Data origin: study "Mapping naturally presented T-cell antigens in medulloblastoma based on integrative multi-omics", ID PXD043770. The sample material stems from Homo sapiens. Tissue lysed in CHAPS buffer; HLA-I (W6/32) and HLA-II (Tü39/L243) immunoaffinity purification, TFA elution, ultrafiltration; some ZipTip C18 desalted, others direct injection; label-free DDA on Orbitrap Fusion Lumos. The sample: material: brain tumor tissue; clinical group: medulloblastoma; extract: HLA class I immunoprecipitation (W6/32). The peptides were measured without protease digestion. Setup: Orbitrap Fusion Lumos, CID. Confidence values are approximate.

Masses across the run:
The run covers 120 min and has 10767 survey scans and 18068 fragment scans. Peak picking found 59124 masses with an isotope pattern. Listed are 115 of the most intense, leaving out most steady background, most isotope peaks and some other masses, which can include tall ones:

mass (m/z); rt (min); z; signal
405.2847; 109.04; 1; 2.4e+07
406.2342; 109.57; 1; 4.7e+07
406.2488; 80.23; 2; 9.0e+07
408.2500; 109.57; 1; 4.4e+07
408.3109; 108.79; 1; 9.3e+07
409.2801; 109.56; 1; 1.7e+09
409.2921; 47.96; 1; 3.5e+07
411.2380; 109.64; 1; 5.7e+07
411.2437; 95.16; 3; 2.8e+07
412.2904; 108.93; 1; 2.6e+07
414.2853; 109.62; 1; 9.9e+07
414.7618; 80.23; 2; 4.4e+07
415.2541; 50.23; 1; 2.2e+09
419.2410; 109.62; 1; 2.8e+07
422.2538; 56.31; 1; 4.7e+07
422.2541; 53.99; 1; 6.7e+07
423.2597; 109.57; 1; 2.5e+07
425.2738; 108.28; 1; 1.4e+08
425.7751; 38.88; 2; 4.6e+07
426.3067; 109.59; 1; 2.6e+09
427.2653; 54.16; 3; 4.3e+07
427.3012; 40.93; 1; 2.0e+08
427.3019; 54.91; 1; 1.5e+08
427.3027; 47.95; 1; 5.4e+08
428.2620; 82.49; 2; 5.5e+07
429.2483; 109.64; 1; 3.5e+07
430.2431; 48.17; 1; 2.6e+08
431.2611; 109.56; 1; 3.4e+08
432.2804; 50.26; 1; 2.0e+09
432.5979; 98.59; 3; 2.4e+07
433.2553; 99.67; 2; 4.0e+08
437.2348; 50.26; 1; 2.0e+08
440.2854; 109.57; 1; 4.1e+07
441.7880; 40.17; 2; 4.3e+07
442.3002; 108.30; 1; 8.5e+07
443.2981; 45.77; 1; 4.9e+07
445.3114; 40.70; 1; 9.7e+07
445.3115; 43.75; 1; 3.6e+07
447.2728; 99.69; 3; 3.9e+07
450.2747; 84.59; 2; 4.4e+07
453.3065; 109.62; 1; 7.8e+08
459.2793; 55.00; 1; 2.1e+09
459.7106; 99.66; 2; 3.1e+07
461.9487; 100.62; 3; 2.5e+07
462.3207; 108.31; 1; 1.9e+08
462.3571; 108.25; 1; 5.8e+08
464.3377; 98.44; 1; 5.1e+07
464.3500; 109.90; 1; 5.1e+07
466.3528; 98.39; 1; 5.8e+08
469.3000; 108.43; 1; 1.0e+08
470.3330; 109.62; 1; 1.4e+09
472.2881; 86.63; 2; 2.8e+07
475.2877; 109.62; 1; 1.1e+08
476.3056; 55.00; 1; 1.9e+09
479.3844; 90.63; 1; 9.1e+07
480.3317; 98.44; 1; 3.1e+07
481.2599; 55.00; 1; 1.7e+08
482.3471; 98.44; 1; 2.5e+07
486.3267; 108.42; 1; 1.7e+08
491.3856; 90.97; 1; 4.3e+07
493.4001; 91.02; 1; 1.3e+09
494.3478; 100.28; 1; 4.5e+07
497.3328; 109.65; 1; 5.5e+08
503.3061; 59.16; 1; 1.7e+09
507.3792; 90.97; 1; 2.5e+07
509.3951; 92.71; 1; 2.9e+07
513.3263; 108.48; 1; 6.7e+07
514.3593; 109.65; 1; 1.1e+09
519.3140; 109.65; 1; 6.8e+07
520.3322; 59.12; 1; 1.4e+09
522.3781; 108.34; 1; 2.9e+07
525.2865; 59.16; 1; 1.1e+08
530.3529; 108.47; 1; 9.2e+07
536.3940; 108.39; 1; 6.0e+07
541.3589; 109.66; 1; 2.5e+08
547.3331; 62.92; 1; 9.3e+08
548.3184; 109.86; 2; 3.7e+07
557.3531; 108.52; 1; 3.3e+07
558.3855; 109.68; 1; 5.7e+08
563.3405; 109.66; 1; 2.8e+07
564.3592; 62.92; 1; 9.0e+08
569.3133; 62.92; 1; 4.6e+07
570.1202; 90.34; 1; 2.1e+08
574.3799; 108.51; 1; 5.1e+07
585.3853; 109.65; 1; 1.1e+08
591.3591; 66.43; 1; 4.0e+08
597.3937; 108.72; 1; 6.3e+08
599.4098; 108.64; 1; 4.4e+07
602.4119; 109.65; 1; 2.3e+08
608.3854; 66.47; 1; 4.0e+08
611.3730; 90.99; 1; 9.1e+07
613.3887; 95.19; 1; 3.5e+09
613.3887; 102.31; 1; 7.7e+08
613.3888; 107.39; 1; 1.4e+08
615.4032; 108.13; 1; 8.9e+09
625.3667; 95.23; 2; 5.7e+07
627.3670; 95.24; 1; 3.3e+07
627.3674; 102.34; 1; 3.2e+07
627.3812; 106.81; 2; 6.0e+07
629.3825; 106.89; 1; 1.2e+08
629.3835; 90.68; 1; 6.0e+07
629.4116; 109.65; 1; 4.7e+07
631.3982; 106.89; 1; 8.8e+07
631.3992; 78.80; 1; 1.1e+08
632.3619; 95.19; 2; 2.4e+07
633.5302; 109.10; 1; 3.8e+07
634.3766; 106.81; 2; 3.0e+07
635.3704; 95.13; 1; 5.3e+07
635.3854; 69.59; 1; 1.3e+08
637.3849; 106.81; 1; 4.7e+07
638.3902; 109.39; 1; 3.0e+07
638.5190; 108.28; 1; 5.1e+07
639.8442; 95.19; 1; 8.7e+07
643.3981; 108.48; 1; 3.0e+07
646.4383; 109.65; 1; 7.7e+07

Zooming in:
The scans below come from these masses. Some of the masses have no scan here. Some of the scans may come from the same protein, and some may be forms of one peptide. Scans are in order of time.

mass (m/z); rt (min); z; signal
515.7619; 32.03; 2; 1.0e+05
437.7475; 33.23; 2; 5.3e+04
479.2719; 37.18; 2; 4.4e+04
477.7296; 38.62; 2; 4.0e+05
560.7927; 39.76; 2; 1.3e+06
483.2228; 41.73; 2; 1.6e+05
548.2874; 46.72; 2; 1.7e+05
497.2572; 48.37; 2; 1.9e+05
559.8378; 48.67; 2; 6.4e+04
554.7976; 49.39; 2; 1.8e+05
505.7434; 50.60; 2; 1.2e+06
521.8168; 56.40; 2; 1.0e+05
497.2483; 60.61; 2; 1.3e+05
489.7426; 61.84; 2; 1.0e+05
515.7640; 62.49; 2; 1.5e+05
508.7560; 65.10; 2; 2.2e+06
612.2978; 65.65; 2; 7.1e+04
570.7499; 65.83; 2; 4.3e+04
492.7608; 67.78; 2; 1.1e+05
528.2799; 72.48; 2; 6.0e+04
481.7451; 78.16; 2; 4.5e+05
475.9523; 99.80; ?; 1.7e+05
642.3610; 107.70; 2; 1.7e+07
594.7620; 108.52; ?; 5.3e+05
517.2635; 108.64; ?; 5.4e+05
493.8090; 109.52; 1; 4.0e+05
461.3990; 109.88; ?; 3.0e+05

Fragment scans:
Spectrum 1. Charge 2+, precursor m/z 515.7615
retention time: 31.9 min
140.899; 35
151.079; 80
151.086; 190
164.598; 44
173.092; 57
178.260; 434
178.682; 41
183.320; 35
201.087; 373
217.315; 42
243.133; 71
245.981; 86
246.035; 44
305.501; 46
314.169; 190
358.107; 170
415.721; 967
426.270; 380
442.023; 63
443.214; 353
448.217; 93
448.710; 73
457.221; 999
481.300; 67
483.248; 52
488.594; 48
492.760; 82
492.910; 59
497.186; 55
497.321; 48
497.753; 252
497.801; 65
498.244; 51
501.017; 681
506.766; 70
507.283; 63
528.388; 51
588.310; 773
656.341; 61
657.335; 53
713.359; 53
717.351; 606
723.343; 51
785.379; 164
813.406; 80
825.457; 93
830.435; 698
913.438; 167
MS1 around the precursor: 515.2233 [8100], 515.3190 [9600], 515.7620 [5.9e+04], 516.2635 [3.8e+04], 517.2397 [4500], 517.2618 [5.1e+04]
Peak annotations: 173.09 = a2, 201.09 = b2, 243.13 = internal EL, 314.17 = b3, 415.72 = y7++, 443.21 = b4, 448.22 = b8-H2O++, 448.71 = b8-NH3++, 457.22 = b8++, 588.31 = y5, 656.34 = b6, 717.35 = y6, 785.38 = b7, 813.41 = y7-NH3, 830.44 = y7, 913.44 = b8
Plausible peptides:
* AELEGREQV 99%
Protein: E3 ubiquitin-protein ligase TRIM56 (TRIM56, Q9BRZ2)

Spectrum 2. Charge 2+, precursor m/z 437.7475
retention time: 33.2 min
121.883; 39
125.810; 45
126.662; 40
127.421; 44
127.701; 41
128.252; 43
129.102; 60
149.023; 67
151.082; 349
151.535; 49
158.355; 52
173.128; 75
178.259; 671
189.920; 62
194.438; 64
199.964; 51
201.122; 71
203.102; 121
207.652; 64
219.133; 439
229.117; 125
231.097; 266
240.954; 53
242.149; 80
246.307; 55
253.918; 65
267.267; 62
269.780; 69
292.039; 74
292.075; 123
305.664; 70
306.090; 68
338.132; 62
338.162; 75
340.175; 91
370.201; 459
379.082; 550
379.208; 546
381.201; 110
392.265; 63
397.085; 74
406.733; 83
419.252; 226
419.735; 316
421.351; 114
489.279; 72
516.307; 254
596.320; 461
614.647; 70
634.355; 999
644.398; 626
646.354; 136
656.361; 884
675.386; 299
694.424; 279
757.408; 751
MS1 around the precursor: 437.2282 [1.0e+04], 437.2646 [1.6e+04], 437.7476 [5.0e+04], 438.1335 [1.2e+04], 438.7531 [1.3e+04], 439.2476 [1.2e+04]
Peak annotations: 201.12 = y2-H2O, 203.10 = a2, 219.13 = y2, 231.10 = b2, 370.20 = b7-H2O++, 379.21 = b7++, 419.25 = y4, 516.31 = y5, 644.40 = y6, 656.36 = b6, 757.41 = b7
Plausible peptides:
* TEKPTVTV 90%
Protein: Eukaryotic translation initiation factor 4 gamma 1 (EIF4G1, Q04637)

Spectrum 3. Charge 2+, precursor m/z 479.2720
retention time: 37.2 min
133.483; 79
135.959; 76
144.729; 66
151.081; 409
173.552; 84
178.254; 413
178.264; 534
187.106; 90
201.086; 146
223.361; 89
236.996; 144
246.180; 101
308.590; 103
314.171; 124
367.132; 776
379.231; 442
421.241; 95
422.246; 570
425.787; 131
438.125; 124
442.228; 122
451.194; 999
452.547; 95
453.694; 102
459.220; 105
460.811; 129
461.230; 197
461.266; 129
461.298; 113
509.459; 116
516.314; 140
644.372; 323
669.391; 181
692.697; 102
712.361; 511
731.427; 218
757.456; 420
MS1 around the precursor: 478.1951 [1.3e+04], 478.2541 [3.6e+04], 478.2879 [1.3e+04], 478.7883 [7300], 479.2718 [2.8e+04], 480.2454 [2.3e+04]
Peak annotations: 201.09 = b2, 246.18 = y2, 314.17 = b3, 379.23 = y7++, 442.23 = b4, 516.31 = y5, 644.37 = y6, 712.36 = b7, 757.46 = y7
Plausible peptides:
* AEIQGNVKV 90%
* AEIGAIVRE 10%
Protein: Testis-specific gene 10 protein (TSGA10, Q9BZW7)

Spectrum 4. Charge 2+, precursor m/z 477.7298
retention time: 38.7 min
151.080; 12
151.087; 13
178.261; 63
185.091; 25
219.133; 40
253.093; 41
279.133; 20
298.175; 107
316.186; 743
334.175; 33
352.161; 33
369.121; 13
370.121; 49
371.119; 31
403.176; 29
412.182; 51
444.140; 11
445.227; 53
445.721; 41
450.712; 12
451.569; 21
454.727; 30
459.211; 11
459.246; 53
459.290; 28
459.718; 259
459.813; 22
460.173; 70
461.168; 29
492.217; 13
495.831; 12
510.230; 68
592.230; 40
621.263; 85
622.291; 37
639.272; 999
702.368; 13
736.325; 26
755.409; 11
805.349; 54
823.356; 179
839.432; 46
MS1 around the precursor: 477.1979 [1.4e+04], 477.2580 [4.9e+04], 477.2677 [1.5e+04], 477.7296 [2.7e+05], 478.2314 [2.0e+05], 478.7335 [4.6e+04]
Peak annotations: 185.09 = internal PS, 219.13 = y2, 253.09 = b2, 298.18 = y3-H2O, 316.19 = y3, 352.16 = b3, 403.18 = b8-H2O++, 412.18 = b8++, 445.23 = y4, 492.22 = b5-H2O, 510.23 = b5, 621.26 = b6-H2O, 639.27 = b6, 702.37 = y7, 736.33 = b7, 805.35 = b8-H2O, 823.36 = b8, 839.43 = y8
Plausible peptides:
* DHVGTEPSI 99%
Protein: Dolichyl-diphosphooligosaccharide--protein glycosyltransferase subunit 2 (RPN2, P04844)

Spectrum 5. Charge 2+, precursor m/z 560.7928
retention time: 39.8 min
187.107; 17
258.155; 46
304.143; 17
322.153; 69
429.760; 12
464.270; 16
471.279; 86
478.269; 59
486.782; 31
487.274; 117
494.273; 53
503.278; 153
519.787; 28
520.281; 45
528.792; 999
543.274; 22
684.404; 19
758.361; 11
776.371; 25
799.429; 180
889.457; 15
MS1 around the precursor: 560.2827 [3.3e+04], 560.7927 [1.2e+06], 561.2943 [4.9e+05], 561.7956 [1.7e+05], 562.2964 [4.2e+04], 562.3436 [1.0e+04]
Peak annotations: 187.11 = a2, 258.16 = y2-CH4SO, 304.14 = y2-H2O, 322.15 = y2, 471.28 = y8-CH4SO++, 478.27 = b8++, 494.27 = y8-H2O++, 503.28 = y8++, 528.79 = parent-CH4SO++, 684.40 = b6, 776.37 = y6-NH3, 799.43 = b7, 889.46 = y7-NH3
Plausible peptides:
* DVISRIDRM(+15.99) 99%
Protein: Mediator of RNA polymerase II transcription subunit 27 (MED27, Q6P2C8)

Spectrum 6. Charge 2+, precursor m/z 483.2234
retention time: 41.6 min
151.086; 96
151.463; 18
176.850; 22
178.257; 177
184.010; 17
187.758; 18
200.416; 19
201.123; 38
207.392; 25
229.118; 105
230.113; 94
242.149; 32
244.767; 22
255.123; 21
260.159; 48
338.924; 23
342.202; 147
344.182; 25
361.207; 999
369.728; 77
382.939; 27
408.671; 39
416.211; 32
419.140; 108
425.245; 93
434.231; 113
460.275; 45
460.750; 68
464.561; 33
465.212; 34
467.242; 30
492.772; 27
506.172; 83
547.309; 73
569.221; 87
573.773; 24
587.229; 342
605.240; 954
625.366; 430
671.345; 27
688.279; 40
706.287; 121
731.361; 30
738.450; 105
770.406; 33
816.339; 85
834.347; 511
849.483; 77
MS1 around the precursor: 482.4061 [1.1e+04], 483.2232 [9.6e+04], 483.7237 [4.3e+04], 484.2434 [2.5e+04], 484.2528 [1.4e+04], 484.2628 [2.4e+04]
Peak annotations: 201.12 = internal VT, 230.11 = internal TQ, 242.15 = y2-H2O, 260.16 = y2, 344.18 = y3-NH3, 361.21 = y3, 416.21 = internal SVTQ, 419.14 = b4, 460.28 = y4, 506.17 = b5, 547.31 = y5, 587.23 = b6-H2O, 605.24 = b6, 688.28 = b7-H2O, 706.29 = b7, 731.36 = y7-H2O, 816.34 = b8-H2O, 834.35 = b8
Plausible peptides:
* SEDSSVTQI 99%
Protein: Dolichyl-diphosphooligosaccharide--protein glycosyltransferase subunit 2 (RPN2, P04844)

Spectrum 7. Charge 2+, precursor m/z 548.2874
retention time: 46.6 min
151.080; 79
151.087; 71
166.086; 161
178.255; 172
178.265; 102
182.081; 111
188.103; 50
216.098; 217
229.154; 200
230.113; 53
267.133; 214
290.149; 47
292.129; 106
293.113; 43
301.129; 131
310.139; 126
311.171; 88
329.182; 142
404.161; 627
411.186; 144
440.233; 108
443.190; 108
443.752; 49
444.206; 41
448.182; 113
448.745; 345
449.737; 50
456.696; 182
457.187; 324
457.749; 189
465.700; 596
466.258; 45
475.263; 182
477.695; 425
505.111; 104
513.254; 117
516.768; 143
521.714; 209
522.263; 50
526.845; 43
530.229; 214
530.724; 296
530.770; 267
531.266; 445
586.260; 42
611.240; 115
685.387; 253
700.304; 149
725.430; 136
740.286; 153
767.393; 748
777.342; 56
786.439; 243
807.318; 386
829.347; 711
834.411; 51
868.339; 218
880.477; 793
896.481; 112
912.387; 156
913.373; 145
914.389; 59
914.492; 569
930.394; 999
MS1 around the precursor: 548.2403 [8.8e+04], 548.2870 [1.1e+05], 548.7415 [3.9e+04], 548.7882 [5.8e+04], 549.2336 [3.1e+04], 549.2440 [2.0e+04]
Peak annotations: 182.08 = y1, 188.10 = a2, 216.10 = b2, 311.17 = b3-H2O, 329.18 = b3, 444.21 = b4, 448.75 = b8-H2O++, 457.75 = b8++, 767.39 = y6, 880.48 = y7, 896.48 = b8-H2O, 914.49 = b8
Plausible peptides:
* NTLDDKKVY 90%
Protein: Coiled-coil domain-containing protein 93 (CCDC93, Q567U6)
Probably mixed in: YHGDLNETF (2+, m/z 548.24): 166.09 = y1, 267.13 = y2, 301.13 = b2, 586.26 = b5, 700.30 = b6, 829.35 = b7, 930.39 = b8

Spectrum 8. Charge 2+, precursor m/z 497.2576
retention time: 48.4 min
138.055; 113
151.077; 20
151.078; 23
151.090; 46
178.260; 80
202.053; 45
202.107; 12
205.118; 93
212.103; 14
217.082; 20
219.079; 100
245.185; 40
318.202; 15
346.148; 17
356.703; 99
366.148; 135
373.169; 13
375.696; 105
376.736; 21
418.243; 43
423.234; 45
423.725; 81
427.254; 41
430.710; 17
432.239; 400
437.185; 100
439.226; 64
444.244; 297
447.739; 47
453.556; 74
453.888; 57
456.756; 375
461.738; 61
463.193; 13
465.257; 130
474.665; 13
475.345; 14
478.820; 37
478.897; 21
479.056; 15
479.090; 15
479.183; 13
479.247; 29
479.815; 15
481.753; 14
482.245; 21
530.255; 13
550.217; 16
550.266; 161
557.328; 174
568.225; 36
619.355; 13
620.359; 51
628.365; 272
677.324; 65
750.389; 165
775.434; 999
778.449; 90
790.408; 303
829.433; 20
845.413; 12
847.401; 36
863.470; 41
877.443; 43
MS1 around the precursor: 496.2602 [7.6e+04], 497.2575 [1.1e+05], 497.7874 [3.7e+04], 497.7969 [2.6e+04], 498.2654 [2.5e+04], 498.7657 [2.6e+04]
Peak annotations: 219.08 = b2, 366.15 = b3, 437.19 = b4, 444.24 = y4, 461.74 = y8++, 465.26 = parent-CH4SO++, 550.27 = b5, 557.33 = y5, 628.37 = y6, 775.43 = y7, 847.40 = b8
Plausible peptides:
* AM(+15.99)FALPAEK 99%
Protein: Disheveled-associated activator of morphogenesis 1 (DAAM1, Q9Y4D1)

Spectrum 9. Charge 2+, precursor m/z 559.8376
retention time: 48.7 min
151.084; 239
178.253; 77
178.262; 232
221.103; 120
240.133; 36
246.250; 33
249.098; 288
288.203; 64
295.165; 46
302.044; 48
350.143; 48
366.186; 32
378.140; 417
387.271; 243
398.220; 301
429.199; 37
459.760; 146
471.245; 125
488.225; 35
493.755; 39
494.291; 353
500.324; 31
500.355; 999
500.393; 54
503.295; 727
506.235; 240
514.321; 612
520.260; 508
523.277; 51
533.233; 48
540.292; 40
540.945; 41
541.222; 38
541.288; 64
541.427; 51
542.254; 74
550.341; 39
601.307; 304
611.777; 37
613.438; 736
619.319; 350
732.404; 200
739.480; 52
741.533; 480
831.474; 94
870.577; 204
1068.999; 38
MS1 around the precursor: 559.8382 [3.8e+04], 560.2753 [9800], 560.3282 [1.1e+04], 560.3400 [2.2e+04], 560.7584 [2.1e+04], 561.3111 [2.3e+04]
Peak annotations: 221.10 = a2, 249.10 = b2, 288.20 = y2, 350.14 = a3, 378.14 = b3, 387.27 = y3, 488.23 = b4-H2O, 494.29 = b8++, 500.36 = y4, 506.24 = b4, 601.31 = b5-H2O, 613.44 = y5, 619.32 = b5, 732.40 = b6, 741.53 = y6, 831.47 = b7, 870.58 = y7
Plausible peptides:
* (-17.03)-QHEKLIVRI 99%
Protein: SWI/SNF-related matrix-associated actin-dependent regulator of chromatin subfamily E member 1-related (HMG20B, Q9P0W2)

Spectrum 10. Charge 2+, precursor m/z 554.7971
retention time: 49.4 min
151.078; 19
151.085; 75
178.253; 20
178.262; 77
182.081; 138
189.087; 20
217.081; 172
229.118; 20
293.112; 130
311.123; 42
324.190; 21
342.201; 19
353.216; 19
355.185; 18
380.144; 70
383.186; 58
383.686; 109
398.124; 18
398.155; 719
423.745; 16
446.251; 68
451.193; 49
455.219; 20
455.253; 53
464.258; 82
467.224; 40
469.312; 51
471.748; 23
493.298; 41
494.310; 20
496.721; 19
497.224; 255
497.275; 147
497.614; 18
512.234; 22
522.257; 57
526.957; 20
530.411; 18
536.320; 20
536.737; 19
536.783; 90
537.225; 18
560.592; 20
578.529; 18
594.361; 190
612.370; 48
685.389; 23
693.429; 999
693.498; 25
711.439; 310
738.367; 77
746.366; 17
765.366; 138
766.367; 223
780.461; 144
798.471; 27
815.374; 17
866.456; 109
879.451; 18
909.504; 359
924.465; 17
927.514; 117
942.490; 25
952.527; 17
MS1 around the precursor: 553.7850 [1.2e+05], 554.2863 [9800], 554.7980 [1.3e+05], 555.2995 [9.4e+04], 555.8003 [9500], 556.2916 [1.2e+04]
Peak annotations: 182.08 = y1, 189.09 = internal SE-CO, 217.08 = internal SE, 293.11 = y2-H2O, 311.12 = y2, 353.22 = b3-H2O, 380.14 = y3-H2O, 398.16 = y3, 455.25 = b8-H2O++, 464.26 = b8++, 469.31 = internal KQIV, 497.22 = y4, 594.36 = b5-H2O, 612.37 = b5, 693.43 = b6-H2O, 711.44 = b6, 738.37 = y6, 780.46 = b7-H2O, 798.47 = b7, 866.46 = y7, 909.50 = b8-H2O, 927.51 = b8
Plausible peptides:
* EIKQIVSEY 99%
Protein: Coiled-coil domain-containing protein 93 (CCDC93, Q567U6)

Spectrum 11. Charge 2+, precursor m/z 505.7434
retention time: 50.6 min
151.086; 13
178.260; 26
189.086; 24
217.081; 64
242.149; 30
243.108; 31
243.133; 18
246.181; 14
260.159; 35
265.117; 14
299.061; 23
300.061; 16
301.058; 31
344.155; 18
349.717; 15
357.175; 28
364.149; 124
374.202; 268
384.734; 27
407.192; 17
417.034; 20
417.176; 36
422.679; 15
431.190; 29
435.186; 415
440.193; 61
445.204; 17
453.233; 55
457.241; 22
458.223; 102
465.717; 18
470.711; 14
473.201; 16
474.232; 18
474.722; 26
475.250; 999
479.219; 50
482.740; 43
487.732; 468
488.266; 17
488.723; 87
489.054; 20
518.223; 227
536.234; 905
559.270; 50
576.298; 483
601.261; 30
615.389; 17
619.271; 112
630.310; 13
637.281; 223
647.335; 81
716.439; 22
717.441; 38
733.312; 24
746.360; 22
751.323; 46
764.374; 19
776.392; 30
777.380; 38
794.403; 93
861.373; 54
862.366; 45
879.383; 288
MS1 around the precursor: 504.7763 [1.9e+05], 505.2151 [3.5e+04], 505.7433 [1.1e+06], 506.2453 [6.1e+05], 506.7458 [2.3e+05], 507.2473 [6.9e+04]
Peak annotations: 189.09 = a2, 217.08 = b2, 242.15 = y2-H2O, 243.11 = internal NQ, 243.13 = y2-NH3, 260.16 = y2, 344.16 = internal TNQ, 357.18 = y3-NH3, 364.15 = b3, 374.20 = y3, 407.19 = a4, 417.18 = b4-H2O, 435.19 = b4, 445.20 = internal TTNQ, 457.24 = y4-H2O, 458.22 = y4-NH3, 475.25 = y4, 518.22 = b5-H2O, 536.23 = b5, 559.27 = y5-NH3, 576.30 = y5, 619.27 = b6-H2O, 630.31 = y6-NH3, 637.28 = b6, 647.34 = y6, 733.31 = b7-H2O, 751.32 = b7, 776.39 = y7-H2O, 777.38 = y7-NH3, 794.40 = y7, 861.37 = b8-H2O, 879.38 = b8
Plausible peptides:
* SEFATTNQI 99%
Protein: COMM domain-containing protein 7 (COMMD7, Q86VX2)

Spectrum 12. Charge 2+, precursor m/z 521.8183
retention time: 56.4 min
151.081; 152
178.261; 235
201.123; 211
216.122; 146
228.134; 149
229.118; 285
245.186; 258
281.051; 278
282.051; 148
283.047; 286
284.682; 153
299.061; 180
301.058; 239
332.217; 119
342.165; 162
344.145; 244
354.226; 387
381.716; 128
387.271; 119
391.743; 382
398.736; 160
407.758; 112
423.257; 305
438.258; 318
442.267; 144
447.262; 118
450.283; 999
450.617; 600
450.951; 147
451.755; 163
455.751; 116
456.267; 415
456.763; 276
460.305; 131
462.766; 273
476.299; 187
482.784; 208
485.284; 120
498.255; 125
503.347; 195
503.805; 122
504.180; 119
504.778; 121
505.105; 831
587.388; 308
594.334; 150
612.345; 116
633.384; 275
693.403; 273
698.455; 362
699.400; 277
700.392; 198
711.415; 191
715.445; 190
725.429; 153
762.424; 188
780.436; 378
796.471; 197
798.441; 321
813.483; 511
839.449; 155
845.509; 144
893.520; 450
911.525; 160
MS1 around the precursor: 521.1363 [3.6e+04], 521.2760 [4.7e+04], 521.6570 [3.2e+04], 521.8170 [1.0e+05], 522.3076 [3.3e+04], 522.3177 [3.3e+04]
Peak annotations: 201.12 = a2, 229.12 = b2, 245.19 = y2, 332.22 = y3, 407.76 = y7++, 447.26 = b8-H2O++, 456.27 = b8++, 587.39 = y5, 594.33 = b5-H2O, 612.35 = b5, 693.40 = b6-H2O, 711.42 = b6, 715.45 = y6, 780.44 = b7-H2O, 798.44 = b7, 893.52 = b8-H2O, 911.53 = b8
Plausible peptides:
* EVVQRVSLL 99%
Protein: Zinc transporter ZIP12 (SLC39A12, Q504Y0)
Probably mixed in: VEDPTIVRI (2+, m/z 521.30): 344.15 = b3, 387.27 = y3, 698.46 = y6, 813.48 = y7

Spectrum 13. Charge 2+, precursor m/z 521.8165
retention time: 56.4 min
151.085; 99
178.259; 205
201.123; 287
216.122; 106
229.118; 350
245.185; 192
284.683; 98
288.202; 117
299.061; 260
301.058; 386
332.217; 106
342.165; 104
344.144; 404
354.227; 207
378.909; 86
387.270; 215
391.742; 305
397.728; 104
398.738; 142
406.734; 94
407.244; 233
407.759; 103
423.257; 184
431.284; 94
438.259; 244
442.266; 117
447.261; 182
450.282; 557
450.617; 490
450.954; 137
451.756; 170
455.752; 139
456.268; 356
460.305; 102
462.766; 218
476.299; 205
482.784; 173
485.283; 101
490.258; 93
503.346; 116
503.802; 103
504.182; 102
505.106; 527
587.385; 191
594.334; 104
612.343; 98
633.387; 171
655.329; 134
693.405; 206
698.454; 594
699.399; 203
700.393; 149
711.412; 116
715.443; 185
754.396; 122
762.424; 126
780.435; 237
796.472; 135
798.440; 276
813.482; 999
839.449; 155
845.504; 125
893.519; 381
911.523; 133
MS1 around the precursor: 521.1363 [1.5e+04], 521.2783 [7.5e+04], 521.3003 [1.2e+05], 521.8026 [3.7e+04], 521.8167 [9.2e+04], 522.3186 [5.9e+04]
The same precursor as scan 12 and at about the same time. The peaks in common include that scan's b7, b8, b8++, y2, y3, y5, y6 and y7++.
Peak annotations: 201.12 = a2, 229.12 = b2, 245.19 = y2, 332.22 = y3, 407.76 = y7++, 431.28 = y4, 447.26 = b8-H2O++, 456.27 = b8++, 587.39 = y5, 594.33 = b5-H2O, 612.34 = b5, 693.41 = b6-H2O, 711.41 = b6, 715.44 = y6, 780.44 = b7-H2O, 798.44 = b7, 893.52 = b8-H2O, 911.52 = b8
Plausible peptides:
* EVVQRVSLL 99%
Protein: Zinc transporter ZIP12 (SLC39A12, Q504Y0)
Probably mixed in: VEDPTIVRI (2+, m/z 521.30): 288.20 = y2, 344.14 = b3, 387.27 = y3, 655.33 = b6, 698.45 = y6, 754.40 = b7, 813.48 = y7

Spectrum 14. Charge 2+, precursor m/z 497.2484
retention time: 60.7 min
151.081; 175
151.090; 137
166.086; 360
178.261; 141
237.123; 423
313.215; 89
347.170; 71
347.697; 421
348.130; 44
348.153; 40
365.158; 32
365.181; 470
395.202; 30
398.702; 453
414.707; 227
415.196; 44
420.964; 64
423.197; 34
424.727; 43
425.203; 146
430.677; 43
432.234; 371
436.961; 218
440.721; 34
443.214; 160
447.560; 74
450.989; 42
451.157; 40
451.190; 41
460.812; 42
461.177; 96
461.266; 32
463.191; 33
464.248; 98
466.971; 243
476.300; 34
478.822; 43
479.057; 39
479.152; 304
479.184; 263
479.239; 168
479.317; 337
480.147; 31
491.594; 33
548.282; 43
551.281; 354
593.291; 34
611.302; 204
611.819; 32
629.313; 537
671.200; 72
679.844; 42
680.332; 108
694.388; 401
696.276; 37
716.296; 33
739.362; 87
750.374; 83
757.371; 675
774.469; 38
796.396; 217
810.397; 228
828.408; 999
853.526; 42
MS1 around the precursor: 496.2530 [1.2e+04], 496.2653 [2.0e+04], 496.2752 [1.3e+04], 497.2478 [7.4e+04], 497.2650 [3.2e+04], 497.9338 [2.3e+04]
Peak annotations: 166.09 = y1, 237.12 = y2, 347.17 = y3-H2O, 348.15 = y3-NH3, 365.18 = y3, 425.20 = b4-H2O, 443.21 = b4, 464.25 = y4, 551.28 = y5, 611.30 = b6-H2O, 629.31 = b6, 739.36 = b7-H2O, 757.37 = b7, 810.40 = b8-H2O, 828.41 = b8
Plausible peptides:
* EIAESVQAF 99%
Protein: Alpha- and gamma-adaptin-binding protein p34 (AAGAB, Q6PD74)

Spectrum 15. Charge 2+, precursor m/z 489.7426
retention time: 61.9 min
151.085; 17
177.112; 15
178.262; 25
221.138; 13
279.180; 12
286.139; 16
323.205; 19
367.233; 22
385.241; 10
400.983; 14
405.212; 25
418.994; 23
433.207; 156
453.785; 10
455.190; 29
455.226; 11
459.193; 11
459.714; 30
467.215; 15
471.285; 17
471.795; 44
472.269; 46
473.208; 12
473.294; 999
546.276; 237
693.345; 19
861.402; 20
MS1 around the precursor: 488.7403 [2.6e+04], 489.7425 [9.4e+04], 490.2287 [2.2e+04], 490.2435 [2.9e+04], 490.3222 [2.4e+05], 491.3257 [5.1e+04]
Peak annotations: 286.14 = b3, 405.21 = a4, 433.21 = b4, 546.28 = y5, 693.35 = y6, 861.40 = b8
Plausible peptides:
* GEVFPTTEV 90%
Protein: NBAS subunit of NRZ tethering complex (NBAS, A2RRP1)

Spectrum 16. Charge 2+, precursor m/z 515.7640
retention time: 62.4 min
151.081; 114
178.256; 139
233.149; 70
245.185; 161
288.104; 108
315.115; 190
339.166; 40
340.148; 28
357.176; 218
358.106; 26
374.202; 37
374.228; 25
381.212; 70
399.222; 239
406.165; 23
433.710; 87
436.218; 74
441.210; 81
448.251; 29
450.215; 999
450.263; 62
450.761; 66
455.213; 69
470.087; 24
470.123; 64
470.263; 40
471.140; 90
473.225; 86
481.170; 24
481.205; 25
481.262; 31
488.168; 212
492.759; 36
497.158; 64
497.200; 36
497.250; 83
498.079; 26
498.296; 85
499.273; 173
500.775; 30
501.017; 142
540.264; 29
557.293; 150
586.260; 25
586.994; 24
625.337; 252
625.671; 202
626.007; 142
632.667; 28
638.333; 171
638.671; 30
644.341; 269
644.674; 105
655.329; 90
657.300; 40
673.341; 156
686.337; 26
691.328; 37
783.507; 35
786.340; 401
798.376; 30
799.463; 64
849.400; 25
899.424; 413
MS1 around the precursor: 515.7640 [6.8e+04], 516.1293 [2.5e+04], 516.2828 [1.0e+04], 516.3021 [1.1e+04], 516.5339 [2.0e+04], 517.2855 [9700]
Peak annotations: 245.19 = y2, 374.23 = y3, 441.21 = b8-H2O++, 450.22 = b8++, 586.26 = b5, 657.30 = b6, 786.34 = b7, 899.42 = b8
Plausible peptides:
* GHYEVAELL 70%
Protein: Poly [ADP-ribose] polymerase tankyrase-2 (TNKS2, Q9H2K2) (or a close relative), if the peptide is right

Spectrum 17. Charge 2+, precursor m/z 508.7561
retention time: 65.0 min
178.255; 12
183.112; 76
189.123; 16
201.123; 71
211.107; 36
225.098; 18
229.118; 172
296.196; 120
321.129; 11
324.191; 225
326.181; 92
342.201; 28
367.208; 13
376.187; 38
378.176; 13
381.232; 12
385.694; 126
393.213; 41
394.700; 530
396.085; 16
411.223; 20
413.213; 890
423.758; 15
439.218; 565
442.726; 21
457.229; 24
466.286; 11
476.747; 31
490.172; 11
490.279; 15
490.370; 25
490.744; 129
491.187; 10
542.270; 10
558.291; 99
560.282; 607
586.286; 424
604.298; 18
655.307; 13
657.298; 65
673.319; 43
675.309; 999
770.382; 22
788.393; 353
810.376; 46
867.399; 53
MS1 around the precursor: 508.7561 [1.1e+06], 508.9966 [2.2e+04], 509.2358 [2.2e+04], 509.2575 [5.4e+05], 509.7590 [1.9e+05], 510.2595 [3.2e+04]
Peak annotations: 189.12 = y2, 201.12 = a2, 211.11 = b2-H2O, 225.10 = internal SH, 229.12 = b2, 324.19 = b3-H2O, 326.18 = y3, 342.20 = b3, 376.19 = internal IDF, 385.69 = y7-H2O++, 394.70 = y7++, 413.21 = y4, 439.22 = b4-H2O, 457.23 = b4, 542.27 = y5-H2O, 560.28 = y5, 586.29 = b5-H2O, 604.30 = b5, 657.30 = y6-H2O, 673.32 = b6-H2O, 675.31 = y6, 770.38 = y7-H2O, 788.39 = y7, 810.38 = b7-H2O, 867.40 = b8-H2O
Plausible peptides:
* EVIDFSHGL 99%
Protein: Alpha/beta hydrolase domain-containing protein 17A (ABHD17A, Q96GS6) (or a close relative)

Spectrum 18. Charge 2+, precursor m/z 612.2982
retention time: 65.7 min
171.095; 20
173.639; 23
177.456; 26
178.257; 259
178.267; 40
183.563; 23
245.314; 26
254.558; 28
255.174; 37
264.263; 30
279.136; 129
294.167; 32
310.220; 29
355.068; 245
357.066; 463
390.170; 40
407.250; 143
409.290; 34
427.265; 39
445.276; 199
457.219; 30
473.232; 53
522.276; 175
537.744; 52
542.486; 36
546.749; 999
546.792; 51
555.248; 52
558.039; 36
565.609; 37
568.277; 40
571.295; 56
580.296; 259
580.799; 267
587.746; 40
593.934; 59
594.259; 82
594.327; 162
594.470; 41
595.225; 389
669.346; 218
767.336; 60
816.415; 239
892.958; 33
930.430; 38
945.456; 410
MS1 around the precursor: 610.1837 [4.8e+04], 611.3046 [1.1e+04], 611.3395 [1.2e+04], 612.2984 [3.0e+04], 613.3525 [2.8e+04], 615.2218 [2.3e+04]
Peak annotations: 279.14 = y2, 294.17 = b2, 390.17 = y3-H2O, 407.25 = b3, 473.23 = b7++, 522.28 = b4, 537.74 = b8-H2O++, 546.75 = b8++, 555.25 = y4, 580.30 = parent-CH4SO++, 580.80 = parent-CH4SO++ M+1, 669.35 = b5, 816.42 = b6, 930.43 = y7, 945.46 = b7
Plausible peptides:
* RHLDFFEM(+15.99)L 99%
Protein: Disheveled-associated activator of morphogenesis 1 (DAAM1, Q9Y4D1)

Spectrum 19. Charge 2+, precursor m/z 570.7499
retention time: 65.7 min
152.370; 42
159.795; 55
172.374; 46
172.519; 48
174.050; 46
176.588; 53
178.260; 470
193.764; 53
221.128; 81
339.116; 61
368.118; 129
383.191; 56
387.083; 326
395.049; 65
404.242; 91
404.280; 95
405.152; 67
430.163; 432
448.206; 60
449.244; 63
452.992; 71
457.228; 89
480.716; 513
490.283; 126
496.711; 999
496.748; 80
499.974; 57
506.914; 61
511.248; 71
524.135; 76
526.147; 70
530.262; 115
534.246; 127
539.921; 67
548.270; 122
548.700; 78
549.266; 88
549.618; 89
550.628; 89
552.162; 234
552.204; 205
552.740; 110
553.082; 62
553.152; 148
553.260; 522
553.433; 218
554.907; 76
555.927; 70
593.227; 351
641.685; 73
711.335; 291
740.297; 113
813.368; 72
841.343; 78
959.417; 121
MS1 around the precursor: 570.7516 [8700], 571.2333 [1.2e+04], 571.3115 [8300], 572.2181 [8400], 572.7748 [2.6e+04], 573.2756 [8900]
Peak annotations: 383.19 = b4-H2O, 430.16 = y3, 530.26 = b5-H2O, 548.27 = b5, 593.23 = y4, 711.34 = b6, 740.30 = y5, 841.34 = y6, 959.42 = b8
Plausible peptides:
* EVATFYTM(+15.99)Y 99%
Protein: NADH dehydrogenase [ubiquinone] flavoprotein 2, mitochondrial (NDUFV2, P19404)

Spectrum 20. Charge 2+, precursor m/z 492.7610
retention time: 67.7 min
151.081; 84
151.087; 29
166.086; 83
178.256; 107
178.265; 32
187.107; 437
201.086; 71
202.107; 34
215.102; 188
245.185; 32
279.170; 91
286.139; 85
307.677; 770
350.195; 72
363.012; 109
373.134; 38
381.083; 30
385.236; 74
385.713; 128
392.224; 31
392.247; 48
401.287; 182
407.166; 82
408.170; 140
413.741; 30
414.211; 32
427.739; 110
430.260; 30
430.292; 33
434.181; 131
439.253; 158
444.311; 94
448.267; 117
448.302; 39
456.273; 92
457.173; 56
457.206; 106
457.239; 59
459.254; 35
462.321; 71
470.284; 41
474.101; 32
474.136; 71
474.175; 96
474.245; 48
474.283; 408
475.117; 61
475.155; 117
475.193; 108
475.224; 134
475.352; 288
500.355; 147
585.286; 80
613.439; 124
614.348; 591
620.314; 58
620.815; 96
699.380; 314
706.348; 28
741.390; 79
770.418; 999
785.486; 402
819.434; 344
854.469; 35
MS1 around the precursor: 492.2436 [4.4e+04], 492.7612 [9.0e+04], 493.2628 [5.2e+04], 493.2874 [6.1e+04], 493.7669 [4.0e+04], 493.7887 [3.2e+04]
Peak annotations: 166.09 = y1, 187.11 = a2, 215.10 = b2, 279.17 = y2, 286.14 = b3, 350.20 = y6++, 385.71 = y7++, 699.38 = y6, 706.35 = b7, 770.42 = y7, 819.43 = b8
Plausible peptides:
* DVAPHVSLF 95%
Protein: Diacylglycerol kinase theta (DGKQ, P52824)
Probably mixed in: AEGDLVRLL (2+, m/z 493.29): 201.09 = b2, 245.19 = y2, 373.13 = b4, 401.29 = y3, 500.36 = y4, 585.29 = b6, 613.44 = y5, 741.39 = b7, 785.49 = y7, 854.47 = b8

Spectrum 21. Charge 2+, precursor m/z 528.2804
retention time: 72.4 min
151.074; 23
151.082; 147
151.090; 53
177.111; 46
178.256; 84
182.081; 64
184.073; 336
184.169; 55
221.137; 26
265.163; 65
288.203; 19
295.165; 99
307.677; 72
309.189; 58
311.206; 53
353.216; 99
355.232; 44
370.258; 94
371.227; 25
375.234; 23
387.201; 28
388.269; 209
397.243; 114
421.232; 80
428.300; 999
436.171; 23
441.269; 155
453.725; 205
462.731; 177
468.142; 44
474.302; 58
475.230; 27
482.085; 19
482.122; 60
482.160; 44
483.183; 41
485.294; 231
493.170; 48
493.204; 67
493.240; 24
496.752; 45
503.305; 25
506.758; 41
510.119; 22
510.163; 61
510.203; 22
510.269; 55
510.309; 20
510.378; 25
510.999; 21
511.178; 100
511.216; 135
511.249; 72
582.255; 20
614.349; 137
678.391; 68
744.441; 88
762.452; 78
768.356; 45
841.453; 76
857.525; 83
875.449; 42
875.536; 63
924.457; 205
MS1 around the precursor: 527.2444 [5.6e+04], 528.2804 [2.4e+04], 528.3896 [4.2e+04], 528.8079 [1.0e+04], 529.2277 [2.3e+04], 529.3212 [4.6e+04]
Peak annotations: 288.20 = y2, 375.23 = y3, 421.23 = y7++, 453.73 = b8-H2O++, 462.73 = b8++, 474.30 = y4, 582.26 = b5, 678.39 = y6, 768.36 = b7, 841.45 = y7, 924.46 = b8
Plausible peptides:
* DVYGFVSRI 99%
Protein: Receptor-type tyrosine-protein phosphatase alpha (PTPRA, P18433)

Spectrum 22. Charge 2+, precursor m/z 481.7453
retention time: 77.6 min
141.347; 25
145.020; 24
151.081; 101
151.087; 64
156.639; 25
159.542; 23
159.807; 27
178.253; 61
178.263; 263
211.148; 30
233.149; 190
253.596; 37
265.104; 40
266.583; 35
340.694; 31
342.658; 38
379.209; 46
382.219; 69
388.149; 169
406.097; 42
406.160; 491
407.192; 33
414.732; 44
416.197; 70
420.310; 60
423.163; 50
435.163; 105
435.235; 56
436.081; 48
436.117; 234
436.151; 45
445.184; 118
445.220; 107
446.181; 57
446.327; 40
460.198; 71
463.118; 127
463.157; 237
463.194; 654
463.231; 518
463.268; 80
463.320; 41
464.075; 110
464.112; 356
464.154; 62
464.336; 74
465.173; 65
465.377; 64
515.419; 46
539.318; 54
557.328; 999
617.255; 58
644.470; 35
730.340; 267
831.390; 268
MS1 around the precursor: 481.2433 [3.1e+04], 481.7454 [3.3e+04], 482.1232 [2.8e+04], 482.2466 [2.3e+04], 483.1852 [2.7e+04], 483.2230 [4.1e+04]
Peak annotations: 233.15 = y2, 388.15 = b3-H2O, 406.16 = b3, 539.32 = y6-H2O, 557.33 = y6, 617.26 = b6, 730.34 = b7, 831.39 = b8
Plausible peptides:
* EEFPGGLTI 99%
Protein: 5'-3' exoribonuclease 1 (XRN1, Q8IZH2)

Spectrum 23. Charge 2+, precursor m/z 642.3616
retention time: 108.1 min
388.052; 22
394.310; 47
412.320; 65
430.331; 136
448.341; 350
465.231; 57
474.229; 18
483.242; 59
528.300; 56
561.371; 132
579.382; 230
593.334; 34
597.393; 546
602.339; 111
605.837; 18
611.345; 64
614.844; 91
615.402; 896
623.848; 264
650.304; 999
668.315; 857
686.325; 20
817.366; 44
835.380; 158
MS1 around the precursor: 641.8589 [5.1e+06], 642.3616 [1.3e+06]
Peak annotations: no ion series assigned
Plausible peptides: no peptide assigned

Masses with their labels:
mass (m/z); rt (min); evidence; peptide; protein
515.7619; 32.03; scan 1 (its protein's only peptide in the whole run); AELEGREQV; TRIM56 (rests on one peptide)
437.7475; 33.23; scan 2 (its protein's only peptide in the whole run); TEKPTVTV; EIF4G1 (rests on one peptide)
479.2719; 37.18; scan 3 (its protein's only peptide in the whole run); AEIQGNVKV; TSGA10 (rests on one peptide)
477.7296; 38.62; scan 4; DHVGTEPSI; RPN2
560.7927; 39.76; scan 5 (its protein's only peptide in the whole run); DVISRIDRM(+15.99); MED27 (rests on one peptide)
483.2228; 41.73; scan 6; SEDSSVTQI; RPN2
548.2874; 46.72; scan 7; NTLDDKKVY; CCDC93
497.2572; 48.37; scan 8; AM(+15.99)FALPAEK; DAAM1
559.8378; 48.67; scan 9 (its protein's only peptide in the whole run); (-17.03)-QHEKLIVRI; HMG20B (rests on one peptide)
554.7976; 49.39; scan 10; EIKQIVSEY; CCDC93
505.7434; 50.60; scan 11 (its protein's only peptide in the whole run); SEFATTNQI; COMMD7 (rests on one peptide)
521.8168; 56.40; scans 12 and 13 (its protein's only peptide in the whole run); EVVQRVSLL; SLC39A12 (rests on one peptide)
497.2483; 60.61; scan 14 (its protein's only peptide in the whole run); EIAESVQAF; AAGAB (rests on one peptide)
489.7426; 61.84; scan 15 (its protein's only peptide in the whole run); GEVFPTTEV; NBAS (rests on one peptide)
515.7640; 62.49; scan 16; GHYEVAELL (uncertain); TNKS2 (or a close relative), if the peptide is right
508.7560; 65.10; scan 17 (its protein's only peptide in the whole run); EVIDFSHGL; ABHD17A (or a close relative) (rests on one peptide)
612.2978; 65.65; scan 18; RHLDFFEM(+15.99)L; DAAM1
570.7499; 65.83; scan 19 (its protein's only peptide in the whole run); EVATFYTM(+15.99)Y; NDUFV2 (rests on one peptide)
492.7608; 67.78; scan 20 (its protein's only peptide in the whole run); DVAPHVSLF; DGKQ (rests on one peptide)
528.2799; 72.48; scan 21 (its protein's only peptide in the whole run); DVYGFVSRI; PTPRA (rests on one peptide)
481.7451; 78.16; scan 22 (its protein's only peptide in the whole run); EEFPGGLTI; XRN1 (rests on one peptide)
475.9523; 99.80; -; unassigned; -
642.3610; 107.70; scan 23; unassigned; -
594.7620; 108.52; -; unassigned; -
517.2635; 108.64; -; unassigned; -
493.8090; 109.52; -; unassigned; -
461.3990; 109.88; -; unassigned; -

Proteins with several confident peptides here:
- Scans 4 and 6: 2 peptides of Dolichyl-diphosphooligosaccharide--protein glycosyltransferase subunit 2 (RPN2, P04844). These scans cover residues 117-125 and 220-228 of its 631 residues.
- Scans 7 and 10: 2 peptides of Coiled-coil domain-containing protein 93 (CCDC93, Q567U6). These scans cover residues 285-293 and 523-531 of its 631 residues.
- Scans 8 and 18: 2 peptides of Disheveled-associated activator of morphogenesis 1 (DAAM1, Q9Y4D1). These scans cover residues 73-81 and 330-338 of its 1078 residues.